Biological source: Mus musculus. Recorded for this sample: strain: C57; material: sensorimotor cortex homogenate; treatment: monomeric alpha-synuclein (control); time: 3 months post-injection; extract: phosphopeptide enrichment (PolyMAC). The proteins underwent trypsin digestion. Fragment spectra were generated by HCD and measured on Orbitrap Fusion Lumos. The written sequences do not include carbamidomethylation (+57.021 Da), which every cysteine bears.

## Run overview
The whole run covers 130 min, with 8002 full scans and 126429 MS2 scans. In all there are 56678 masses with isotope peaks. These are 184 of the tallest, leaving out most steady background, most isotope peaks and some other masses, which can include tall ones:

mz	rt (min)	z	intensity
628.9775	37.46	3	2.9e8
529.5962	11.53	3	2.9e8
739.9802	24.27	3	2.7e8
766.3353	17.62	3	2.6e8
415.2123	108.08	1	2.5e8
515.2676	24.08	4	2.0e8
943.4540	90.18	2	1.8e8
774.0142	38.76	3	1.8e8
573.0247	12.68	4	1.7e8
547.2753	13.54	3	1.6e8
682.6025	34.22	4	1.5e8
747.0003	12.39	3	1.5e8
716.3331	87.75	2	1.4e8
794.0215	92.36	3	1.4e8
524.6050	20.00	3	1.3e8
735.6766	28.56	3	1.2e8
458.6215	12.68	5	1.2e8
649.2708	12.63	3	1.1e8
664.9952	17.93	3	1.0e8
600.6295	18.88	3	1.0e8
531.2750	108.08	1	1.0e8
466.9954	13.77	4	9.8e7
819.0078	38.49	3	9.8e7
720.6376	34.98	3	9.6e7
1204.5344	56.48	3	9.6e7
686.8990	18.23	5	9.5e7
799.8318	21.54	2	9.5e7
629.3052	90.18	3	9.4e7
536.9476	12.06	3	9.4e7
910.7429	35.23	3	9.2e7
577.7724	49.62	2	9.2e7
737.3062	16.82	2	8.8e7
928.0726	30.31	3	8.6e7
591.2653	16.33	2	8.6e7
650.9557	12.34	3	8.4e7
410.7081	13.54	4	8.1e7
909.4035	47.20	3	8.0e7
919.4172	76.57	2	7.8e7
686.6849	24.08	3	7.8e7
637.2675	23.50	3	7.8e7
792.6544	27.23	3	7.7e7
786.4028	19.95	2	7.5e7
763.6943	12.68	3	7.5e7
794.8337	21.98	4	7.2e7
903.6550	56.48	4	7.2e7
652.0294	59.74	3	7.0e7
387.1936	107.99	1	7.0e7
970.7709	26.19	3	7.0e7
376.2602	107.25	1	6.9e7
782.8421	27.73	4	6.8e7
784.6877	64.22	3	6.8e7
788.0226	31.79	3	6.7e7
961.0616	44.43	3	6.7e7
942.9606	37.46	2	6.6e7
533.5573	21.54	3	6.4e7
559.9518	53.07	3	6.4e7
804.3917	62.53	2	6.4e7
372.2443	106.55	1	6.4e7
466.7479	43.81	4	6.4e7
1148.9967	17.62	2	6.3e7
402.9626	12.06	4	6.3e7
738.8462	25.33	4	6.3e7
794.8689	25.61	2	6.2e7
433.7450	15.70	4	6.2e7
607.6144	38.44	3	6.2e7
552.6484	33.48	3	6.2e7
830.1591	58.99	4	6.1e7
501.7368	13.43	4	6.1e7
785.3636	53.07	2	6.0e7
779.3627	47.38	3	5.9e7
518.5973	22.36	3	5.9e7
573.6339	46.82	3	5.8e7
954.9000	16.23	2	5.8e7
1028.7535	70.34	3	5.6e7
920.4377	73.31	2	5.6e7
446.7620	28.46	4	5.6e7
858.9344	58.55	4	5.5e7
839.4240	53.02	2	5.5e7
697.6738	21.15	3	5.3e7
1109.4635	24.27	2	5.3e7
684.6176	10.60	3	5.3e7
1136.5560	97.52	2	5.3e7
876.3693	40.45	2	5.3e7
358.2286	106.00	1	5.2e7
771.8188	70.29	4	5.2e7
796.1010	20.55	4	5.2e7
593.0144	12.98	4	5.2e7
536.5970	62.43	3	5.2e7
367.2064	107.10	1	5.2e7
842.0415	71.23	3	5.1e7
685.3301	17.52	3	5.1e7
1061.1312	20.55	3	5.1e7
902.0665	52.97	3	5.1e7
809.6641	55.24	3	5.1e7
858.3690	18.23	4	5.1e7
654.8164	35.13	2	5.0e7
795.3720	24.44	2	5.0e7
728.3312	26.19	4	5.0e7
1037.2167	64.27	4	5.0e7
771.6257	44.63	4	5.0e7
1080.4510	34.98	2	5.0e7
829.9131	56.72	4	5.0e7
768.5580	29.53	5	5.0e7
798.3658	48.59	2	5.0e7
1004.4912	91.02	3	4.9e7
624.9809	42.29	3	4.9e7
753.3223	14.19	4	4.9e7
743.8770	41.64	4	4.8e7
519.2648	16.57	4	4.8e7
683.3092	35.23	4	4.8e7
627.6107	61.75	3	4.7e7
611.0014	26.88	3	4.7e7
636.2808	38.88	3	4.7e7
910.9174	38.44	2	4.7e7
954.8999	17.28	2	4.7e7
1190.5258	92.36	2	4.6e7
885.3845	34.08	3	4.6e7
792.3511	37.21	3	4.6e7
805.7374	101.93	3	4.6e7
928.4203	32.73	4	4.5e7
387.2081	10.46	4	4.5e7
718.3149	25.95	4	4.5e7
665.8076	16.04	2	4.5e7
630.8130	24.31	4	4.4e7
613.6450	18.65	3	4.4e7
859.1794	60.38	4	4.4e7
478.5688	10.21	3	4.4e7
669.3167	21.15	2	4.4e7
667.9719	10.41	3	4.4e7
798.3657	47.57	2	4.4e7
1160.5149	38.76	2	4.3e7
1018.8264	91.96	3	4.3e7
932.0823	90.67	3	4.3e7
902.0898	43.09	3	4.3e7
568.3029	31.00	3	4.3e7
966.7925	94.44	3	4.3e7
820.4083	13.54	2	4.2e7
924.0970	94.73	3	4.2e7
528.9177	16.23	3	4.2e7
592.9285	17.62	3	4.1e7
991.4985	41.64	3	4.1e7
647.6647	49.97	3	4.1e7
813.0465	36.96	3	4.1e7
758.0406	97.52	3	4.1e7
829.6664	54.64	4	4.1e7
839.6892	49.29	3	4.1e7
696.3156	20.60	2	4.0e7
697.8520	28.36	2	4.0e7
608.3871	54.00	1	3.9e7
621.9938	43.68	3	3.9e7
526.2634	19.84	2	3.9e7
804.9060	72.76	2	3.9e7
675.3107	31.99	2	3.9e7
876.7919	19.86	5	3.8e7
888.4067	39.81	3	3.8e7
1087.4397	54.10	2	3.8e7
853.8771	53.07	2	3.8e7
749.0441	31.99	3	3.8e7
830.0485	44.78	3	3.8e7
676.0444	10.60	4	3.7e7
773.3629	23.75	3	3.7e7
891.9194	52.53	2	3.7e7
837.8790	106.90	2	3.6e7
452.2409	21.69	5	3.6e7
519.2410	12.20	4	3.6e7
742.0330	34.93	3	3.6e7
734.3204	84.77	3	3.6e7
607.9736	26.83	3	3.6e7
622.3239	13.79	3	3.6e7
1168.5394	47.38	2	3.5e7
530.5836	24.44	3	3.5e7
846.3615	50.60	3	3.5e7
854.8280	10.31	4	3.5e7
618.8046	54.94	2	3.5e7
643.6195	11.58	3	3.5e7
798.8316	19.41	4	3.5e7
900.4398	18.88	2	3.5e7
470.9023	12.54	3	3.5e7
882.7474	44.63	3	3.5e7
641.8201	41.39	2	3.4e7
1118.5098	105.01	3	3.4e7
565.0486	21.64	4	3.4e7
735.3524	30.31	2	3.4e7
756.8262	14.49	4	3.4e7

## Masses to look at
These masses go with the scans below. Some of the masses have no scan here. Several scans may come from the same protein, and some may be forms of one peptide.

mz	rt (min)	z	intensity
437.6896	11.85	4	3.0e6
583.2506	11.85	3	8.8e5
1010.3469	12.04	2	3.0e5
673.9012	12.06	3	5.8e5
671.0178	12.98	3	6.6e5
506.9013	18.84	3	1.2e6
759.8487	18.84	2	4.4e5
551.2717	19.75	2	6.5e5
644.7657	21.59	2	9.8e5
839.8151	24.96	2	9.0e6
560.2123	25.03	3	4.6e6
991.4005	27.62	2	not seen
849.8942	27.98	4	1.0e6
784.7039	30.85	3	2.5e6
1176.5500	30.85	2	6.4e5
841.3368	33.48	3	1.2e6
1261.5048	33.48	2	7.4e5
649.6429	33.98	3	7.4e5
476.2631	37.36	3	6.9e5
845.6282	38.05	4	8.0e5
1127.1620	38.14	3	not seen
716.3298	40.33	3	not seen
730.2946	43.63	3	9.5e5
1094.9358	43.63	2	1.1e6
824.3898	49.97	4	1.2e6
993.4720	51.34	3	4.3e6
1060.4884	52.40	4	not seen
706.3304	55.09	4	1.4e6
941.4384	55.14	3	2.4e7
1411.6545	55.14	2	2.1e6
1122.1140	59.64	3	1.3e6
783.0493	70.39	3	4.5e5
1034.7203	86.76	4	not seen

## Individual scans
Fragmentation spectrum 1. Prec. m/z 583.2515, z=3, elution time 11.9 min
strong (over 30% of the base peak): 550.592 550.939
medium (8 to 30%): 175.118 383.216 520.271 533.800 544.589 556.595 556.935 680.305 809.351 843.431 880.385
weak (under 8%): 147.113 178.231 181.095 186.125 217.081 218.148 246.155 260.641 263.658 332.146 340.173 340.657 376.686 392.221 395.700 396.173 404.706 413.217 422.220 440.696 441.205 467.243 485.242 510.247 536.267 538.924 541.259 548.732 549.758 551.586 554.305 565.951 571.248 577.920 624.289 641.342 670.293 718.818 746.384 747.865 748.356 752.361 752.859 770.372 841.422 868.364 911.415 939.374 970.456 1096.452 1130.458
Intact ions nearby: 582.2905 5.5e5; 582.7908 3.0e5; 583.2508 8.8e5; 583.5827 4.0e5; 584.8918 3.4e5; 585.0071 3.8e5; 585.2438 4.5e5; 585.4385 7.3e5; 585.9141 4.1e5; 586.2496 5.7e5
Candidate peptides:
#1 GRGS(ph)TISEAECHHAR [85%]
#2 GRGST(ph)ISEAECHHAR [15%]
From: PHD finger protein 24 (Phf24, Q80TL4)
Annotation under the best match: 175.118 [y1] | 246.155 [y2] | 383.216 [y3] | 520.271 [y4] | 260.641 [y4++] | 680.305 [y5] | 340.657 [y5++] | 809.351 [y6] | 880.385 [y7] | 440.696 [y7++] | 1096.452 [y9] | 548.732 [y9++] | 868.364 [b8] | 332.146 [y5-NH3++] | 396.173 [y6-H2O++] | 718.818 [y13-H3PO4++] | 340.173 [b4-H3PO4] | 554.305 [b6-H3PO4] | 641.342 [b7-H3PO4] | 770.372 [b8-H3PO4] | 841.422 [b9-H3PO4] | 970.456 [b10-H3PO4] | 550.592 [prec-H3PO4+++]

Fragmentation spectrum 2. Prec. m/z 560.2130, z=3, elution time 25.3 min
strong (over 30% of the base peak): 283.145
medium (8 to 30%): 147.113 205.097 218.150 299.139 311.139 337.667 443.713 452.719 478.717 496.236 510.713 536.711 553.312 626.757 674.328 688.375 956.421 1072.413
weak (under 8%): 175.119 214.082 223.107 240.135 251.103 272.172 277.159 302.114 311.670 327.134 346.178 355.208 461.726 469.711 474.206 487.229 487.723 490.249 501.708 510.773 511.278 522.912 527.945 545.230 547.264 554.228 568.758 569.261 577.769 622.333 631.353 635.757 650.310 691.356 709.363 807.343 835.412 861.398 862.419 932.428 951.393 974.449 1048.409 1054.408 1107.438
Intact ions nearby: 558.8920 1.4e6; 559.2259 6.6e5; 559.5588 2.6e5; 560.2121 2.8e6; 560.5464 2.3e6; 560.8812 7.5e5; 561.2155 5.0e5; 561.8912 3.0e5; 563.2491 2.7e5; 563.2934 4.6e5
Candidate peptides:
#1 FYYSS(ph)GSSS(ph)PTHAK [85%]
#2 FYYSSGS(ph)SS(ph)PTHAK [5%]
#3 FYYS(ph)SGSSS(ph)PTHAK [5%]
From: Claudin-11 (Cldn11, Q60771)
Annotation under the best match: 147.113 [y1] | 218.150 [y2] | 355.208 [y3] | 553.312 [y5] | 277.159 [y5++] | 807.343 [y7] | 951.393 [y9] | 311.139 [b2] | 474.206 [b3] | 622.333 [y6-H3PO4] | 311.670 [y6-H3PO4++] | 709.363 [y7-H3PO4] | 510.713 [y10-H3PO4++] | 1107.438 [y11-H3PO4] | 554.228 [y11-H3PO4++] | 635.757 [y12-H3PO4++] | 283.145 [a2] | 223.107 [internal YS-CO] | 251.103 [internal YS] | 299.139 [internal YY-CO] | 327.134 [internal YY]

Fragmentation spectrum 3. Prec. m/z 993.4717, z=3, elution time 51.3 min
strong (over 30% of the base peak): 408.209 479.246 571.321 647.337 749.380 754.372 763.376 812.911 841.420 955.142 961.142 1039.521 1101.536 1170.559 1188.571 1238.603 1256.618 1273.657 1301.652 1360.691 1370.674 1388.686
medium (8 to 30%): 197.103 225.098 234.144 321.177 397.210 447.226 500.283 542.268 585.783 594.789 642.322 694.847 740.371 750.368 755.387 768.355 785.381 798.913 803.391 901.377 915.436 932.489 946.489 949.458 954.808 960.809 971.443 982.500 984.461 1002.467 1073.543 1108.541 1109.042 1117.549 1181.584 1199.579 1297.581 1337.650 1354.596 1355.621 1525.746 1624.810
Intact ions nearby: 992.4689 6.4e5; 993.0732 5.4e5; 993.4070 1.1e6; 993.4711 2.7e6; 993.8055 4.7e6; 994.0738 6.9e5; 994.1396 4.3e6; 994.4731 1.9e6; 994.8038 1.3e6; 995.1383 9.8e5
Candidate peptides:
#1 RLTEAPSCSVSISHVGPIADSS(ph)PAASSSK [70%]
#2 RLTEAPSCSVSISHVGPIADS(ph)SPAASSSK [25%]
From: PHD finger protein 24 (Phf24, Q80TL4)
Annotation under the best match: 234.144 [y2] | 321.177 [y3] | 408.209 [y4] | 479.246 [y5] | 647.337 [y7] | 1354.596 [y14] | 500.283 [b4] | 571.321 [b5] | 915.436 [b8] | 1002.467 [b9] | 1101.536 [b10] | 1188.571 [b11] | 594.789 [b11++] | 1301.652 [b12] | 1388.686 [b13] | 694.847 [b13++] | 1525.746 [b14] | 763.376 [b14++] | 1624.810 [b15] | 812.911 [b15++] | 841.420 [b16++] | 946.489 [b18++] | 1039.521 [b20++] | 803.391 [y9-H3PO4] | 1256.618 [y14-H3PO4] | 984.461 [b9-H2O] | 542.268 [b10-H2O++] | 1170.559 [b11-H2O] | 585.783 [b11-H2O++] | 642.322 [b12-H2O++] | 1370.674 [b13-H2O] | 754.372 [b14-H2O++] | 1117.549 [b22-H3PO4++] | 1073.543 [a10] | 1273.657 [a12] | 1360.691 [a13] | 960.809 [prec-H3PO4+++] | 197.103 [internal SH-CO] | 225.098 [internal SH] | 397.210 [internal PIAD] | 961.142 [prec-H3PO4+++ M+1]

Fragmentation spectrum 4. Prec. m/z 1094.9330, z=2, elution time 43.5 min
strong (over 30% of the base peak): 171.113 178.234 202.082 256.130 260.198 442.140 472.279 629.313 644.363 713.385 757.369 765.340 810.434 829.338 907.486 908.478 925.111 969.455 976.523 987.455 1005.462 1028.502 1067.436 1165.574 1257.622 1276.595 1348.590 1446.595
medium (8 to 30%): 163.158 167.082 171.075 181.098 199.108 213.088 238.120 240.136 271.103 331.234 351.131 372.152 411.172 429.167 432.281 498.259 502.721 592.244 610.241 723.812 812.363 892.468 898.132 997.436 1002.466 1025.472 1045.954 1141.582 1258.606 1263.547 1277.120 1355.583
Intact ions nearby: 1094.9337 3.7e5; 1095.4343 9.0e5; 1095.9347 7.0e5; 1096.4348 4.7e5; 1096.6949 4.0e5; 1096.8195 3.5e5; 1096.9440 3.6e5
Candidate peptides:
#1 NSSTGPTPDCS(ph)PPS(ph)PDTALK [85%]
#2 anything else [15%]
From: Ankyrin repeat and sterile alpha motif domain-containing protein 1B (Anks1b, Q8BIZ1)
Annotation: 260.198 [y2] | 331.234 [y3] | 432.281 [y4] | 644.363 [y6] | 1005.462 [y9] | 202.082 [b2] | 713.385 [y7-H3PO4] | 810.434 [y8-H3PO4] | 907.486 [y9-H3PO4] | 987.455 [y9-H2O] | 1446.595 [y13-H3PO4] | 271.103 [b3-H2O] | 372.152 [b4-H2O] | 429.167 [b5-H2O] | 238.120 [internal TGP-H2O] | 256.130 [internal TGP] | 498.259 [internal PDTAL]

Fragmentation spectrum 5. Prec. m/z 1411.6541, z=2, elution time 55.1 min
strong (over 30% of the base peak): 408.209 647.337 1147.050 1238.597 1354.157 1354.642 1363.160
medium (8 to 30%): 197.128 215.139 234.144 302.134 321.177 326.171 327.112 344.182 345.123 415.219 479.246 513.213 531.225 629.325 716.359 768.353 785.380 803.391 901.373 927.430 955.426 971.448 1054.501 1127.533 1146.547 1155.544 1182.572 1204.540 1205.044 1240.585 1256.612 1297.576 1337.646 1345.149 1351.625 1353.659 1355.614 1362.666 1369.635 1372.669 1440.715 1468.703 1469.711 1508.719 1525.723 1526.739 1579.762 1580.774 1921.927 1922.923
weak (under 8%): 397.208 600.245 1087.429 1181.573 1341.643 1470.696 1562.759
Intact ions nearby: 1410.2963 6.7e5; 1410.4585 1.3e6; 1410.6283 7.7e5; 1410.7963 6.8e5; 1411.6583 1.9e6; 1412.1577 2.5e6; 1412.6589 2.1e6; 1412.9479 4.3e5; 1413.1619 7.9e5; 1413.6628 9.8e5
Candidate peptides:
#1 LTEAPSCSVSISHVGPIADSS(ph)PAASSSK [90%]
#2 LTEAPSCSVSISHVGPIADS(ph)SPAASSSK [5%]
From: PHD finger protein 24 (Phf24, Q80TL4)
Annotation under the best match: 234.144 [y2] | 321.177 [y3] | 408.209 [y4] | 479.246 [y5] | 647.337 [y7] | 901.373 [y9] | 1087.429 [y11] | 1297.576 [y13] | 1204.540 [y24++] | 215.139 [b2] | 344.182 [b3] | 415.219 [b4] | 1369.635 [b13] | 1468.703 [b14] | 1525.723 [b15] | 1921.927 [b19] | 629.325 [y7-H2O] | 716.359 [y8-H3PO4] | 803.391 [y9-H3PO4] | 1256.612 [y14-H3PO4] | 1579.762 [y17-H3PO4] | 1155.544 [y24-H3PO4++] | 197.128 [b2-H2O] | 326.171 [b3-H2O] | 397.208 [b4-H2O] | 927.430 [b9-H2O] | 1127.533 [b11-H2O] | 1351.625 [b13-H2O] | 1341.643 [a13] | 1440.715 [a14] | 1362.666 [prec-H3PO4++] | 302.134 [internal TEA] | 327.112 [internal PSC-H2O] | 345.123 [internal PSC] | 531.225 [internal PSCSV] | 1205.044 [y24++ M+1] | 1469.711 [b14 M+1] | 1526.739 [b15 M+1] | 1580.774 [y17-H3PO4 M+1] | 1922.923 [b19 M+1]

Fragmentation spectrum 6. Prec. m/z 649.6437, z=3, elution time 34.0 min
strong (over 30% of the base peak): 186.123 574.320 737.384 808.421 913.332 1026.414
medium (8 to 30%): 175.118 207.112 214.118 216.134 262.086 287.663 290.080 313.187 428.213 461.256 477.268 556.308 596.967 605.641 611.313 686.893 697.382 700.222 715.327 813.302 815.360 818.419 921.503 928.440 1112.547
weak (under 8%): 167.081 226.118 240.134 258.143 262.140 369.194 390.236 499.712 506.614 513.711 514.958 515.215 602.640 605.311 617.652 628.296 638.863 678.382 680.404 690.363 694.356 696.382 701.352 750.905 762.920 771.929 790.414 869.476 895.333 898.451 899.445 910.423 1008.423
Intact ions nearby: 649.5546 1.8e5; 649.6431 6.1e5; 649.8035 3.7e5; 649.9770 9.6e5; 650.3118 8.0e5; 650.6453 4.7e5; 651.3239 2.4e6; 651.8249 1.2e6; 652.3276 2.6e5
Candidate peptides:
#1 NVS(ph)KSDSDLIAYPSKDK [40%]
#2 NVSKS(ph)DSDLIAYPSKDK [40%]
#3 NVSKSDS(ph)DLIAYPSKDK [15%]
From: Ankyrin repeat and sterile alpha motif domain-containing protein 1B (Anks1b, Q8BIZ1)
Annotation under the best match: 262.140 [y2] | 390.236 [y3] | 477.268 [y4] | 574.320 [y5] | 287.663 [y5++] | 737.384 [y6] | 369.194 [y6++] | 808.421 [y7] | 921.503 [y8] | 461.256 [y8++] | 214.118 [b2] | 913.332 [b8] | 1026.414 [b9] | 513.711 [b9++] | 556.308 [y5-H2O] | 790.414 [y7-H2O] | 818.419 [y15-H3PO4++] | 815.360 [b8-H3PO4] | 928.440 [b9-H3PO4] | 186.123 [a2] | 216.134 [internal KS] | 313.187 [internal PSK] | 428.213 [internal PSKD]

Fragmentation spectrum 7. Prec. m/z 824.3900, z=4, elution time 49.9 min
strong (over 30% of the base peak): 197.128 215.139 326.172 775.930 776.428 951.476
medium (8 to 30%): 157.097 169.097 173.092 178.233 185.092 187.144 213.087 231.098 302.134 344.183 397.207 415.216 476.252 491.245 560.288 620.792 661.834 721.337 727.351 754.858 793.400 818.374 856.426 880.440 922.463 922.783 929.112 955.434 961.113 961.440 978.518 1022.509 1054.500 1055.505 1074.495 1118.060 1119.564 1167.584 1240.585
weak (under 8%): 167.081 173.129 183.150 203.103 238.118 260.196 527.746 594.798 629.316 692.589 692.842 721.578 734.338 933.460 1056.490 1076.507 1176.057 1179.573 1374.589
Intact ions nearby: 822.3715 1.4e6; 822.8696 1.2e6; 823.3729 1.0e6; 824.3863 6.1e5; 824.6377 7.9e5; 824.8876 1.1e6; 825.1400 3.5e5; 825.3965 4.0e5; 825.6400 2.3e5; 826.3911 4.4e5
Against scan 5, this peptide measures about 472.24 Da heavier. Recurring here: that scan's b2, b3 and b4. Shifted by that mass: scan 5's y3 to 793.400 (y7 here), y4 to 880.440 (y8 here), y5 to 951.476 (y9 here), y7 to 1119.564 (y11 here).
Candidate peptides:
#1 LTEAPSCSVSISHVGPIADSS(ph)PAASSSKSQEK [70%]
#2 anything else [30%]
From: PHD finger protein 24 (Phf24, Q80TL4), if the peptide is right
Annotation: 491.245 [y4] | 793.400 [y7] | 397.207 [y7++] | 880.440 [y8] | 951.476 [y9] | 1022.509 [y10] | 1119.564 [y11] | 560.288 [y11++] | 215.139 [b2] | 344.183 [b3] | 415.216 [b4] | 933.460 [y9-H2O] | 594.798 [y12-H3PO4++] | 197.128 [b2-H2O] | 326.172 [b3-H2O] | 187.144 [a2] | 302.134 [internal TEA]

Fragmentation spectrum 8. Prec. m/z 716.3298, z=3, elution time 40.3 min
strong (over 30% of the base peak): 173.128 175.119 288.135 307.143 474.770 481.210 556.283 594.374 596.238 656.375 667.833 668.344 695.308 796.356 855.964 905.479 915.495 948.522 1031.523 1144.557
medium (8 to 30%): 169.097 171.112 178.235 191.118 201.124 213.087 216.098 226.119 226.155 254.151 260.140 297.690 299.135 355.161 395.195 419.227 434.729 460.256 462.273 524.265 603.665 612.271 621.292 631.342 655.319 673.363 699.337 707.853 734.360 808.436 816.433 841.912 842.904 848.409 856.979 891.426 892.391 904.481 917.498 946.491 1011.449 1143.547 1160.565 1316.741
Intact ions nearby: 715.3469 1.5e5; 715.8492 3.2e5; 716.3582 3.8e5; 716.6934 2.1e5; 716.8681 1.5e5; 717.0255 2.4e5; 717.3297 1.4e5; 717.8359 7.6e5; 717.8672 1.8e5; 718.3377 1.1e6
Candidate peptides:
#1 VAPPPPALT(ph)PDSQTVDSSCK [99%]
From: Splicing factor, arginine/serine-rich 19 (Scaf1, Q5U4C3)
Annotation: 307.143 [y2] | 481.210 [y4] | 596.238 [y5] | 695.308 [y6] | 796.356 [y7] | 1011.449 [y9] | 612.271 [y11++] | 171.112 [b2] | 462.273 [b5] | 842.904 [y16-H3PO4++] | 891.426 [y17-H3PO4++]

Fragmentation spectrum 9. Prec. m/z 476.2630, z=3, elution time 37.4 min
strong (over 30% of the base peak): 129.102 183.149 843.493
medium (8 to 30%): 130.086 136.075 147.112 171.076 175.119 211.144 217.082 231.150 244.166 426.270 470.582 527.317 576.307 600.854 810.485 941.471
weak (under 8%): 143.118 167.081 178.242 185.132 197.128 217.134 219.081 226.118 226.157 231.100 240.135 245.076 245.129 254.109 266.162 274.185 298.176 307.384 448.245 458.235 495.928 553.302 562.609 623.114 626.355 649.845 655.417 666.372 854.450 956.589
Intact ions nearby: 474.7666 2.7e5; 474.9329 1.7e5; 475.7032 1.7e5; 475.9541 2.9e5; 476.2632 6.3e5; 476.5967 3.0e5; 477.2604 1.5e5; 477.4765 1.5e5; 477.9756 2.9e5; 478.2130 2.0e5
Candidate peptides:
#1 KFPISTTKIS(ph)PK [95%]
From: Protein phosphatase 1 regulatory subunit 12A (Ppp1r12a, Q9DBR7)
Annotation: 147.112 [y1] | 244.166 [y2] | 854.450 [y7] | 941.471 [y8] | 576.307 [y10++] | 649.845 [y11++] | 129.102 [y1-H2O] | 130.086 [y1-NH3] | 226.157 [y2-H2O] | 426.270 [y4-H3PO4] | 254.109 [y4-NH3++] | 655.417 [y6-H3PO4] | 843.493 [y8-H3PO4] | 956.589 [y9-H3PO4] | 527.317 [y10-H3PO4++] | 600.854 [y11-H3PO4++] | 470.582 [prec-NH3+++] | 298.176 [internal PIS]

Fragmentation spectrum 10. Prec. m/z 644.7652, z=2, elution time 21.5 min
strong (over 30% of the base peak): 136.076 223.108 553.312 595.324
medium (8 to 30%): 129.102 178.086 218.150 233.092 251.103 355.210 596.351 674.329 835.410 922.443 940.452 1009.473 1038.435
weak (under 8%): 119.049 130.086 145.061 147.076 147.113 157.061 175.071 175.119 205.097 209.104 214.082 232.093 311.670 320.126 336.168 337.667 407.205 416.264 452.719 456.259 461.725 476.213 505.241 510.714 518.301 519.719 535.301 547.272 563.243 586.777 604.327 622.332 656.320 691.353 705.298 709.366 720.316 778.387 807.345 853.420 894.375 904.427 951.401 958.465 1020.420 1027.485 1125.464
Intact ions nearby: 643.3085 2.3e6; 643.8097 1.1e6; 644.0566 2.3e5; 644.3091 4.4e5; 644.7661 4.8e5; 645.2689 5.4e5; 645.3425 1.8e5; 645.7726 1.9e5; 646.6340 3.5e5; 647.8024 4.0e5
Against scan 2, this peptide measures about 390.10 Da lighter. Recurring here: scan 2's y1, y2, y3, y5, y7 and y9.
Candidate peptides:
#1 YSSGSSS(ph)PTHAK [99%]
From: Claudin-11 (Cldn11, Q60771)
Annotation: 147.113 [y1] | 218.150 [y2] | 355.210 [y3] | 456.259 [y4] | 553.312 [y5] | 720.316 [y6] | 807.345 [y7] | 894.375 [y8] | 951.401 [y9] | 1038.435 [y10] | 519.719 [y10++] | 1125.464 [y11] | 563.243 [y11++] | 251.103 [b2] | 129.102 [y1-H2O] | 130.086 [y1-NH3] | 535.301 [y5-H2O] | 622.332 [y6-H3PO4] | 311.670 [y6-H3PO4++] | 709.366 [y7-H3PO4] | 853.420 [y9-H3PO4] | 940.452 [y10-H3PO4] | 1020.420 [y10-H2O] | 510.714 [y10-H2O++] | 1027.485 [y11-H3PO4] | 233.092 [b2-H2O] | 320.126 [b3-H2O] | 223.108 [a2] | 145.061 [internal SG] | 147.076 [internal SS-CO] | 157.061 [internal SS-H2O] | 175.071 [internal SS] | 209.104 [internal HA] | 214.082 [internal SSG-H2O] | 232.093 [internal SSG] | 336.168 [internal PTH] | 407.205 [internal PTHA] | 136.076 [imm Y]

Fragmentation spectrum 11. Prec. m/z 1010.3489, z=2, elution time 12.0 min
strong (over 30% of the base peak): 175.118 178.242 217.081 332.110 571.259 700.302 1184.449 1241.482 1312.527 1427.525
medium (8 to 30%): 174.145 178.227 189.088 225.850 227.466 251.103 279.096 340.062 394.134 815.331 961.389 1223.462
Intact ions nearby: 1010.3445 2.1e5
Candidate peptides:
#1 SEDYDAGGS(ph)QDDEGSHDR [99%]
From: BTB/POZ domain-containing protein 8 (Btbd8, D3YUB6)
Annotation: 175.118 [y1] | 571.259 [y5] | 700.302 [y6] | 815.331 [y7] | 217.081 [b2] | 332.110 [b3] | 1184.449 [y11-H3PO4] | 1241.482 [y12-H3PO4] | 1312.527 [y13-H3PO4] | 189.088 [a2] | 251.103 [internal DY-CO] | 279.096 [internal DY]

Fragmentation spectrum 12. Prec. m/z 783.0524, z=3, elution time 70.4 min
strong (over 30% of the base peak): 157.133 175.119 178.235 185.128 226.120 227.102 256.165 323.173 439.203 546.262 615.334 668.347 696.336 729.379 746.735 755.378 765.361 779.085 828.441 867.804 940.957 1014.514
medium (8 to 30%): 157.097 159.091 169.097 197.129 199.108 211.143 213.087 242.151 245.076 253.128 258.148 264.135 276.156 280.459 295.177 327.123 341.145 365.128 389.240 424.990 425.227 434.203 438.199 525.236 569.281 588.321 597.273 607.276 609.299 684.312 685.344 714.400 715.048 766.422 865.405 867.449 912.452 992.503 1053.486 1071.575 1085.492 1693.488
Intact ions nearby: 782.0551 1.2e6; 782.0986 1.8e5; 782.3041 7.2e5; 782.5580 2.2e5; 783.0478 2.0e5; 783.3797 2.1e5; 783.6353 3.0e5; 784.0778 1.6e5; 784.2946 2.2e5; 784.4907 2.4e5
Candidate peptides:
#1 ALAIGPQES(ph)KEEWVNPELEK [90%]
From: Rab11 family-interacting protein 5 (Rab11fip5, Q6ZQ33)
Annotation: 276.156 [y2] | 389.240 [y3] | 615.334 [y5] | 729.379 [y6] | 828.441 [y7] | 185.128 [b2] | 256.165 [b3] | 258.148 [y2-H2O] | 912.452 [y15-H3PO4++] | 940.957 [y16-H3PO4++] | 157.133 [a2] | 242.151 [internal AIG] | 341.145 [internal NPE] | 159.091 [imm W]

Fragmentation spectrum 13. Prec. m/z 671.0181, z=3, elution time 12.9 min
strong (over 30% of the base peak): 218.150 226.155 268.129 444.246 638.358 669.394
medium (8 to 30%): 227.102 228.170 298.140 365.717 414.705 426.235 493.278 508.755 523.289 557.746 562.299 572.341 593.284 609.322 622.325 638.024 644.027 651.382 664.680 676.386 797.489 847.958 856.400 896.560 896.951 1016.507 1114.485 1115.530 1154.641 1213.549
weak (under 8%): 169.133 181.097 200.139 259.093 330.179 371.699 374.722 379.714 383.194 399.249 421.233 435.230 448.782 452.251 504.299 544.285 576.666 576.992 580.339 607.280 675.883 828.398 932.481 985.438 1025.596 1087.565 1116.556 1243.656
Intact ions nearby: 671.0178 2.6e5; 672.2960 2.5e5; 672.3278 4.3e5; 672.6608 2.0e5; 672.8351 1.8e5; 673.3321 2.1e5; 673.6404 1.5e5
Candidate peptides: not identified

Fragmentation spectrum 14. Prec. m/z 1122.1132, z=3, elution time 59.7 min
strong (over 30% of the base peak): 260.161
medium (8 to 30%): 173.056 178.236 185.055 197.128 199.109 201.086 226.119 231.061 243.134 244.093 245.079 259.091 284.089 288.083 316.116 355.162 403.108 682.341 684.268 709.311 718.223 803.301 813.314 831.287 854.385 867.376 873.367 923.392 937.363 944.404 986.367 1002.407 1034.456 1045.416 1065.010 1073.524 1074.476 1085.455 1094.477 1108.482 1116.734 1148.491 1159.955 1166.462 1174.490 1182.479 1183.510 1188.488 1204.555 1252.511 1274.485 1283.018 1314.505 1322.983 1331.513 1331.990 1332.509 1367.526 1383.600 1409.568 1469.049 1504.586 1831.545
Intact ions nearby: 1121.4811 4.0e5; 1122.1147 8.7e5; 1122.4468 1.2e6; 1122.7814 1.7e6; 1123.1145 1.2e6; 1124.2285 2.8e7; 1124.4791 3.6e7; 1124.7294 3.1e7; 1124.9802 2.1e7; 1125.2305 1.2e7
Candidate peptides:
#1 DDGDEEGLLTHSEEELEHS(ph)QDTDAEDGALQ [40%]
#2 DDGDEEGLLTHS(ph)EEELEHSQDTDAEDGALQ [35%]
#3 DDGDEEGLLTHSEEELEHSQDT(ph)DAEDGALQ [10%]
#4 anything else [15%]
From: RNA-binding protein Raly (Raly, Q64012)
Annotation under the best match: 260.161 [y2] | 231.061 [b2] | 288.083 [b3] | 403.108 [b4] | 718.223 [b7] | 831.287 [b8] | 1045.416 [b10] | 1182.479 [b11] | 1331.513 [b23++] | 243.134 [y2-NH3] | 1174.490 [b21-H3PO4++] | 1322.983 [b23-NH3++] | 803.301 [a8] | 244.093 [internal DGA] | 316.116 [internal EEG]

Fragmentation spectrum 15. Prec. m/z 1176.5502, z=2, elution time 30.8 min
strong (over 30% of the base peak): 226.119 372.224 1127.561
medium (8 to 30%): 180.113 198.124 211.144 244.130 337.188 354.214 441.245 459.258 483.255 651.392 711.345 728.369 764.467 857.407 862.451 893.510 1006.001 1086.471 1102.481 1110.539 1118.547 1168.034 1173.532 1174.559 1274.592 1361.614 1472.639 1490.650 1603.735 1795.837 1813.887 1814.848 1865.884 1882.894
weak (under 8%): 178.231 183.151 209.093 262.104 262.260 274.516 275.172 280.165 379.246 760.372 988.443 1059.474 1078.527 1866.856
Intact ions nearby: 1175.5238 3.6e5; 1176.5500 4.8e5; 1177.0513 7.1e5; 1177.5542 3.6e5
Candidate peptides:
#1 DKKS(ph)PLIESTANMENNQPQK [99%]
From: Protein phosphatase 1 regulatory subunit 12A (Ppp1r12a, Q9DBR7)
Annotation: 275.172 [y2] | 728.369 [y6] | 857.407 [y7] | 988.443 [y8] | 1102.481 [y9] | 1173.532 [y10] | 1274.592 [y11] | 1361.614 [y12] | 1490.650 [y13] | 1603.735 [y14] | 1813.887 [y16] | 244.130 [b2] | 372.224 [b3] | 862.451 [b7] | 1078.527 [b9] | 483.255 [y4-NH3] | 711.345 [y6-NH3] | 1472.639 [y13-H2O] | 1795.837 [y16-H2O] | 1006.001 [y18-H3PO4++] | 1110.539 [y19-NH3++] | 226.119 [b2-H2O] | 354.214 [b3-H2O] | 441.245 [b4-H3PO4] | 651.392 [b6-H3PO4] | 764.467 [b7-H3PO4] | 893.510 [b8-H3PO4] | 1882.894 [b17-H3PO4] | 1127.561 [prec-H3PO4++] | 1168.034 [prec-NH3++] | 183.151 [internal PL-CO] | 211.144 [internal PL]

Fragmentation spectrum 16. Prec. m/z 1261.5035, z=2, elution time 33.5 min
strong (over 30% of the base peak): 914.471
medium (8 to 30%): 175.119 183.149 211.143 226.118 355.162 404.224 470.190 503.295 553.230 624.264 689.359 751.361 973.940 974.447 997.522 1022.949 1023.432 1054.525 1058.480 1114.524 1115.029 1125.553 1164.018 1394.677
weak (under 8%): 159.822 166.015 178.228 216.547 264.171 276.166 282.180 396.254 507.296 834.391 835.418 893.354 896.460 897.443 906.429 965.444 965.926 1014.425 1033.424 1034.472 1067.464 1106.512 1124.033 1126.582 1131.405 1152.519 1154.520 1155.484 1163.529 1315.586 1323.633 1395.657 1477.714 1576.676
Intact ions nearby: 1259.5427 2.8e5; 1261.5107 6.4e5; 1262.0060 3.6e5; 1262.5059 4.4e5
Candidate peptides:
#1 LPAPQEDT(ph)AS(ph)EAGT(ph)PQGEVQTR [95%]
From: RNA-binding protein Raly (Raly, Q64012)
Annotation: 175.119 [y1] | 276.166 [y2] | 404.224 [y3] | 503.295 [y4] | 689.359 [y6] | 914.471 [y8] | 1152.519 [y10] | 211.143 [b2] | 282.180 [b3] | 507.296 [b5] | 751.361 [b7] | 896.460 [y8-H2O] | 897.443 [y8-NH3] | 1054.525 [y10-H3PO4] | 1125.553 [y11-H3PO4] | 264.171 [b3-H2O] | 834.391 [b8-H3PO4] | 183.149 [a2] | 226.118 [internal PQ] | 355.162 [internal PQE] | 470.190 [internal PQED]

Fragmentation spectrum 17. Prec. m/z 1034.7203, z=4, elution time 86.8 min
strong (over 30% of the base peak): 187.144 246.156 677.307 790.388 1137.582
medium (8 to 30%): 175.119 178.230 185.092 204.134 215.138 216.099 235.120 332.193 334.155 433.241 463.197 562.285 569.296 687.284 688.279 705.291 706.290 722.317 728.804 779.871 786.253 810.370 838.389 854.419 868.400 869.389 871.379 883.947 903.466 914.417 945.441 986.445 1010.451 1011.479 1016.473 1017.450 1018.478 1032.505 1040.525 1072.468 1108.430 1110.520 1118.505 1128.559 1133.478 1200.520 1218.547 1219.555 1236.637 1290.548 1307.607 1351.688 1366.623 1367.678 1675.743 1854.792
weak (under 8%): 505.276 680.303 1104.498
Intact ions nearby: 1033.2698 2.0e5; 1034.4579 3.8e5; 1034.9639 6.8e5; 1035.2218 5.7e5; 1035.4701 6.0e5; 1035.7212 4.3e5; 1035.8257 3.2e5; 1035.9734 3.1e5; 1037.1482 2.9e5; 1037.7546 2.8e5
Candidate peptides:
#1 EPSGNHT(ph)PPQLS(ph)PSLSQSTYTTGGSLDVPHIIMQGDAR [20%]
#2 EPS(ph)GNHTPPQLS(ph)PSLSQSTYTTGGSLDVPHIIMQGDAR [10%]
#3 EPSGNHTPPQLS(ph)PSLSQS(ph)TYTTGGSLDVPHIIMQGDAR [10%]
#4 EPSGNHTPPQLS(ph)PSLS(ph)QSTYTTGGSLDVPHIIMQGDAR [10%]
#5 anything else [50%]
From: Ankyrin repeat and sterile alpha motif domain-containing protein 1B (Anks1b, Q8BIZ1), if the peptide is right
Annotation under the best match: 175.119 [y1] | 246.156 [y2] | 677.307 [y6] | 790.388 [y7] | 903.466 [y8] | 1040.525 [y9] | 1137.582 [y10] | 569.296 [y10++] | 1236.637 [y11] | 1351.688 [y12] | 883.947 [y17++] | 705.291 [b7-H3PO4] | 786.253 [b7-NH3] | 216.099 [internal TGG]

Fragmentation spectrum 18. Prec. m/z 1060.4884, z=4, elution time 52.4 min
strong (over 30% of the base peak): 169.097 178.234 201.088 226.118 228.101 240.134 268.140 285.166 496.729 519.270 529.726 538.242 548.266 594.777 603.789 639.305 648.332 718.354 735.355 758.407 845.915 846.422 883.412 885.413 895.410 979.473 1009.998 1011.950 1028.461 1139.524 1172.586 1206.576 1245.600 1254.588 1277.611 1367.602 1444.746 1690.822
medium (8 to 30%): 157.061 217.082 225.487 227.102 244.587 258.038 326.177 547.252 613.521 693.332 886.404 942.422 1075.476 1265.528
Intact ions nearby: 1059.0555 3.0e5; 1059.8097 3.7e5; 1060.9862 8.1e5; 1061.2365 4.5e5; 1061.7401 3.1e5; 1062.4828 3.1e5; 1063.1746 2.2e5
Candidate peptides:
#1 QRPHESPCTLACDTSGPEVSQIPCRPQPQS(ph)PLGSQEK [90%]
From: BTB/POZ domain-containing protein 8 (Btbd8, D3YUB6)
Annotation: 548.266 [y5] | 758.407 [y7] | 285.166 [b2] | 519.270 [b4] | 648.332 [b5] | 735.355 [b6] | 496.729 [b8++] | 547.252 [b9++] | 1206.576 [b10] | 603.789 [b10++] | 1277.611 [b11] | 639.305 [b11++] | 1690.822 [y15-H3PO4] | 845.915 [y15-H3PO4++] | 886.404 [y15-NH3++] | 1009.998 [y18-H3PO4++] | 1172.586 [y21-H3PO4++] | 268.140 [b2-NH3] | 1075.476 [b9-H2O] | 538.242 [b9-H2O++] | 594.777 [b10-H2O++] | 217.082 [internal ES] | 226.118 [internal PQ] | 227.102 [internal PE] | 846.422 [y15-H3PO4++ M+1]

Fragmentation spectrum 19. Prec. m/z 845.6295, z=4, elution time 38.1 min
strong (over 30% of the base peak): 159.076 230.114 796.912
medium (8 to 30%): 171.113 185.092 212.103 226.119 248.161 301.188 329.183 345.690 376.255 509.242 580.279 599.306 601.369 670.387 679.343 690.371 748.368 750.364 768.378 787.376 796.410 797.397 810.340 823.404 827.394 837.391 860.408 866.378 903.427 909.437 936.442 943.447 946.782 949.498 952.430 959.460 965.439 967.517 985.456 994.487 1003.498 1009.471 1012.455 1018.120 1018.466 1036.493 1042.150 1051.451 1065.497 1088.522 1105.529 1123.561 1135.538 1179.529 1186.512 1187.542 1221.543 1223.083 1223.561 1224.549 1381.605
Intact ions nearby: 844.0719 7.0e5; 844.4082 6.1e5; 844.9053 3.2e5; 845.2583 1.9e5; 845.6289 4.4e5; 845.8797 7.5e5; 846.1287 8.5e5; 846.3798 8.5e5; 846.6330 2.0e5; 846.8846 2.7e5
Candidate peptides:
#1 SAAVLEEHAQEDTAQETHLSS(ph)PAES(ph)PQKTK [65%]
#2 SAAVLEEHAQEDTAQETHLS(ph)SPAES(ph)PQKTK [10%]
#3 SAAVLEEHAQEDT(ph)AQETHLSSPAES(ph)PQKTK [10%]
#4 SAAVLEEHAQEDTAQET(ph)HLSSPAES(ph)PQKTK [5%]
From: Ankyrin repeat and sterile alpha motif domain-containing protein 1B (Anks1b, Q8BIZ1)
Annotation under the best match: 248.161 [y2] | 376.255 [y3] | 601.369 [y5] | 301.188 [y5++] | 1065.497 [y9] | 159.076 [b2] | 230.114 [b3] | 329.183 [b4] | 670.387 [y6-H3PO4] | 750.364 [y6-H2O] | 967.517 [y9-H3PO4] | 1221.543 [y11-H3PO4] | 1187.542 [y21-H3PO4++] | 212.103 [b3-H2O] | 965.439 [b18-H2O++] | 171.113 [internal AV] | 226.119 [internal PQ]

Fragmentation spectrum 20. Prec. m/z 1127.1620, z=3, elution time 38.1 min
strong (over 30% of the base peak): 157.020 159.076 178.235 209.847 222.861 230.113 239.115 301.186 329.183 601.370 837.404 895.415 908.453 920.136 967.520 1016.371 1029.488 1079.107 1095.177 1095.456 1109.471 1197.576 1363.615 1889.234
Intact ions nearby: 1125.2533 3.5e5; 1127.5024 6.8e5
Candidate peptides:
#1 SAAVLEEHAQEDTAQETHLSS(ph)PAES(ph)PQKTK [45%]
#2 SAAVLEEHAQEDTAQETHLS(ph)SPAES(ph)PQKTK [10%]
#3 anything else [45%]
From: Ankyrin repeat and sterile alpha motif domain-containing protein 1B (Anks1b, Q8BIZ1), if the peptide is right
Annotation under the best match: 601.370 [y5] | 301.186 [y5++] | 159.076 [b2] | 230.113 [b3] | 329.183 [b4] | 837.404 [b8] | 908.453 [b9] | 967.520 [y9-H3PO4] | 1363.615 [b13-H2O] | 239.115 [internal TH]

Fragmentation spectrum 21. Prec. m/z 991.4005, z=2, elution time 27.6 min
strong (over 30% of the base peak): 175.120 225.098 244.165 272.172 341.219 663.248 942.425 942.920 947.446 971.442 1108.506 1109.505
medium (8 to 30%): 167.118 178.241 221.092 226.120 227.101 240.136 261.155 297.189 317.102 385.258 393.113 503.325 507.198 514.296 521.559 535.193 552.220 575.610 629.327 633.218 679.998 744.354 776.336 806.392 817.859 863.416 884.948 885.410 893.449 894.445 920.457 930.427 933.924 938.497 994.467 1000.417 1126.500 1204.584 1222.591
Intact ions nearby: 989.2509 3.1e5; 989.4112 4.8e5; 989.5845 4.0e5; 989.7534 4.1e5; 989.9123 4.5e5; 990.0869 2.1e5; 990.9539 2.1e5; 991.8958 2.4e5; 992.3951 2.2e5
Candidate peptides:
#1 (pyro)-QGGGDHQIHSAS(ph)DDEIPR [75%]
#2 (pyro)-QGGGDHQIHS(ph)ASDDEIPR [10%]
From: BTB/POZ domain-containing protein 8 (Btbd8, D3YUB6)
Annotation under the best match: 175.120 [y1] | 272.172 [y2] | 385.258 [y3] | 514.296 [y4] | 629.327 [y5] | 744.354 [y6] | 535.193 [b6] | 663.248 [b7] | 776.336 [b8] | 1000.417 [b10] | 971.442 [y9-H3PO4] | 1108.506 [y10-H3PO4] | 507.198 [a6] | 942.425 [prec-H3PO4++] | 1109.505 [y10-H3PO4 M+1]

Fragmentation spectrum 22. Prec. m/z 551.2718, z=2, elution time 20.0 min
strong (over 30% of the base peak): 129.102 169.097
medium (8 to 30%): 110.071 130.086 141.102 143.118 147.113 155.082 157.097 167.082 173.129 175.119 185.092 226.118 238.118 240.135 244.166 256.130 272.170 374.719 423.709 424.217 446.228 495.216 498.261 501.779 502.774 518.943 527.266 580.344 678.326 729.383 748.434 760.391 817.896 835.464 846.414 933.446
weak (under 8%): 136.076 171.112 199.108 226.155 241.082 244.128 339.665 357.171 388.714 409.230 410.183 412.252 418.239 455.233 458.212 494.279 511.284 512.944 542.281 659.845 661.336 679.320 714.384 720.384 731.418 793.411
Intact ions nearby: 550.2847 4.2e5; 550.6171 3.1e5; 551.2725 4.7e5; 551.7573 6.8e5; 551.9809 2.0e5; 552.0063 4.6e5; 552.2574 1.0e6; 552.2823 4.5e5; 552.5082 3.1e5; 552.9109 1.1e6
Candidate peptides:
#1 APSPAPAVS(ph)PK [99%]
From: Splicing factor, arginine/serine-rich 19 (Scaf1, Q5U4C3)
Annotation: 147.113 [y1] | 244.166 [y2] | 678.326 [y6] | 339.665 [y6++] | 846.414 [y8] | 423.709 [y8++] | 933.446 [y9] | 169.097 [b2] | 256.130 [b3] | 424.217 [b5] | 129.102 [y1-H2O] | 130.086 [y1-NH3] | 226.155 [y2-H2O] | 412.252 [y4-H3PO4] | 580.344 [y6-H3PO4] | 748.434 [y8-H3PO4] | 374.719 [y8-H3PO4++] | 835.464 [y9-H3PO4] | 418.239 [y9-H3PO4++] | 238.118 [b3-H2O] | 760.391 [b9-H3PO4] | 141.102 [a2] | 143.118 [internal AV-CO] | 157.097 [internal PS-CO] | 167.082 [internal PS-H2O] | 171.112 [internal AV] | 185.092 [internal PS] | 240.135 [internal APA]

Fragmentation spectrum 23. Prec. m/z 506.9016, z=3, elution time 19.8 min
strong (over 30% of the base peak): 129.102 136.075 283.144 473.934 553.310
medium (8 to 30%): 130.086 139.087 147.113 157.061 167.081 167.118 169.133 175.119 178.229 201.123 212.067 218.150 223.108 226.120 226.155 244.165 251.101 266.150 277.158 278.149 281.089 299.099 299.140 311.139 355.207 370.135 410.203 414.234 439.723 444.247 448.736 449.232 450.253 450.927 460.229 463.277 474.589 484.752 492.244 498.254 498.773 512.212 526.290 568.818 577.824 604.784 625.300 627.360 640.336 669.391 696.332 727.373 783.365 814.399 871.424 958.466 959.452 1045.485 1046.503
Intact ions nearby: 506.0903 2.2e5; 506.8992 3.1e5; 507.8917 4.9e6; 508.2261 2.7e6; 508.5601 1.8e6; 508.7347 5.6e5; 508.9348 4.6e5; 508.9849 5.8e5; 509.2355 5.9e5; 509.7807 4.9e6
Relative to scan 2, the neutral mass is about 159.93 Da lighter. Shared peaks include scan 2's b2, y1, y2, y3, y5 and y5++.
Candidate peptides:
#1 FYYSSGSSSPTHAK [99%]
From: Claudin-11 (Cldn11, Q60771)
Annotation: 147.113 [y1] | 218.150 [y2] | 355.207 [y3] | 553.310 [y5] | 277.158 [y5++] | 640.336 [y6] | 727.373 [y7] | 814.399 [y8] | 871.424 [y9] | 958.466 [y10] | 1045.485 [y11] | 604.784 [y12++] | 311.139 [b2] | 129.102 [y1-H2O] | 130.086 [y1-NH3] | 201.123 [y2-NH3] | 283.144 [a2] | 136.075 [imm Y]

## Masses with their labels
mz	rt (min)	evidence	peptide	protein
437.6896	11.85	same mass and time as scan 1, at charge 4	GRGS(ph)TISEAECHHAR (site uncertain)	Phf24
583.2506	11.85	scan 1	GRGS(ph)TISEAECHHAR (site uncertain)	Phf24
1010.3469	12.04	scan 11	SEDYDAGGS(ph)QDDEGSHDR	Btbd8
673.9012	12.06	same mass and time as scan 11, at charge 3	SEDYDAGGS(ph)QDDEGSHDR	Btbd8
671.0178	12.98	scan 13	not assigned	-
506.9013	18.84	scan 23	FYYSSGSSSPTHAK	Cldn11
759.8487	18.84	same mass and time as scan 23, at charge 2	FYYSSGSSSPTHAK	Cldn11
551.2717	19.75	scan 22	APSPAPAVS(ph)PK	Scaf1
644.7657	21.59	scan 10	YSSGSSS(ph)PTHAK	Cldn11
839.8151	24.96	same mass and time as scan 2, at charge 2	FYYSS(ph)GSSS(ph)PTHAK (site uncertain)	Cldn11
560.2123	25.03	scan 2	FYYSS(ph)GSSS(ph)PTHAK (site uncertain)	Cldn11
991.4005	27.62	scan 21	(pyro)-QGGGDHQIHSAS(ph)DDEIPR (site uncertain)	Btbd8
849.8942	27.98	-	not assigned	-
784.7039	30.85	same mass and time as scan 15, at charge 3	DKKS(ph)PLIESTANMENNQPQK	Ppp1r12a
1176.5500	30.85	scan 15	DKKS(ph)PLIESTANMENNQPQK	Ppp1r12a
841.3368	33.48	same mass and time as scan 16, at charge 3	LPAPQEDT(ph)AS(ph)EAGT(ph)PQGEVQTR	Raly
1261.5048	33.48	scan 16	LPAPQEDT(ph)AS(ph)EAGT(ph)PQGEVQTR	Raly
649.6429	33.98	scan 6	NVS(ph)KSDSDLIAYPSKDK (site uncertain)	Anks1b
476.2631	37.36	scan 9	KFPISTTKIS(ph)PK	Ppp1r12a
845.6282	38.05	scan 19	SAAVLEEHAQEDTAQETHLSS(ph)PAES(ph)PQKTK (site uncertain)	Anks1b
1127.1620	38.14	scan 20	SAAVLEEHAQEDTAQETHLSS(ph)PAES(ph)PQKTK (only a guess)	Anks1b, if the peptide is right
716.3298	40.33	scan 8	VAPPPPALT(ph)PDSQTVDSSCK	Scaf1
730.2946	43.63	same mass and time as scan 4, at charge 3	NSSTGPTPDCS(ph)PPS(ph)PDTALK	Anks1b
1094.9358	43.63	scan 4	NSSTGPTPDCS(ph)PPS(ph)PDTALK	Anks1b
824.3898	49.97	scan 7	LTEAPSCSVSISHVGPIADSS(ph)PAASSSKSQEK (uncertain)	Phf24, if the peptide is right
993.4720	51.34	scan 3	RLTEAPSCSVSISHVGPIADSS(ph)PAASSSK (site uncertain)	Phf24
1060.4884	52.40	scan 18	QRPHESPCTLACDTSGPEVSQIPCRPQPQS(ph)PLGSQEK	Btbd8
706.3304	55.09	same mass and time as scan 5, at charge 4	LTEAPSCSVSISHVGPIADSS(ph)PAASSSK (site uncertain)	Phf24
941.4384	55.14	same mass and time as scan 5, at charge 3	LTEAPSCSVSISHVGPIADSS(ph)PAASSSK (site uncertain)	Phf24
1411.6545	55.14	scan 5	LTEAPSCSVSISHVGPIADSS(ph)PAASSSK (site uncertain)	Phf24
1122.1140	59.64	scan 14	DDGDEEGLLTHSEEELEHS(ph)QDTDAEDGALQ (site uncertain)	Raly
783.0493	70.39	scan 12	ALAIGPQES(ph)KEEWVNPELEK	Rab11fip5
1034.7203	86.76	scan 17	EPSGNHT(ph)PPQLS(ph)PSLSQSTYTTGGSLDVPHIIMQGDAR (only a guess)	Anks1b, if the peptide is right

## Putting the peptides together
- Scans 1, 3 and 5: 3 peptides of PHD finger protein 24 (Phf24, Q80TL4). These scans cover residues 306-320 and 327-355 of its 400 residues. Scan 7 may belong here too.
- Scans 2, 10 and 23: 2 peptides of Claudin-11 (Cldn11, Q60771). These scans cover residues 190-203 of its 207 residues.
- Scans 4, 6 and 19: 3 peptides of Ankyrin repeat and sterile alpha motif domain-containing protein 1B (Anks1b, Q8BIZ1). These scans cover residues 291-320, 497-516 and 734-750 of its 1259 residues. Scans 17 and 20 may belong here too.
- Scans 8 and 22: 2 peptides of Splicing factor, arginine/serine-rich 19 (Scaf1, Q5U4C3). These scans cover residues 674-684 and 928-947 of its 1256 residues.
- Scans 9 and 15: 2 peptides of Protein phosphatase 1 regulatory subunit 12A (Ppp1r12a, Q9DBR7). These scans cover residues 296-315 and 413-424 of its 1029 residues.
- Scans 11, 18 and 21: 3 peptides of BTB/POZ domain-containing protein 8 (Btbd8, D3YUB6). These scans cover residues 964-1000, 1226-1243 and 1286-1303 of its 1751 residues.
- Scans 14 and 16: 2 peptides of RNA-binding protein Raly (Raly, Q64012). These scans cover residues 261-312 of its 312 residues.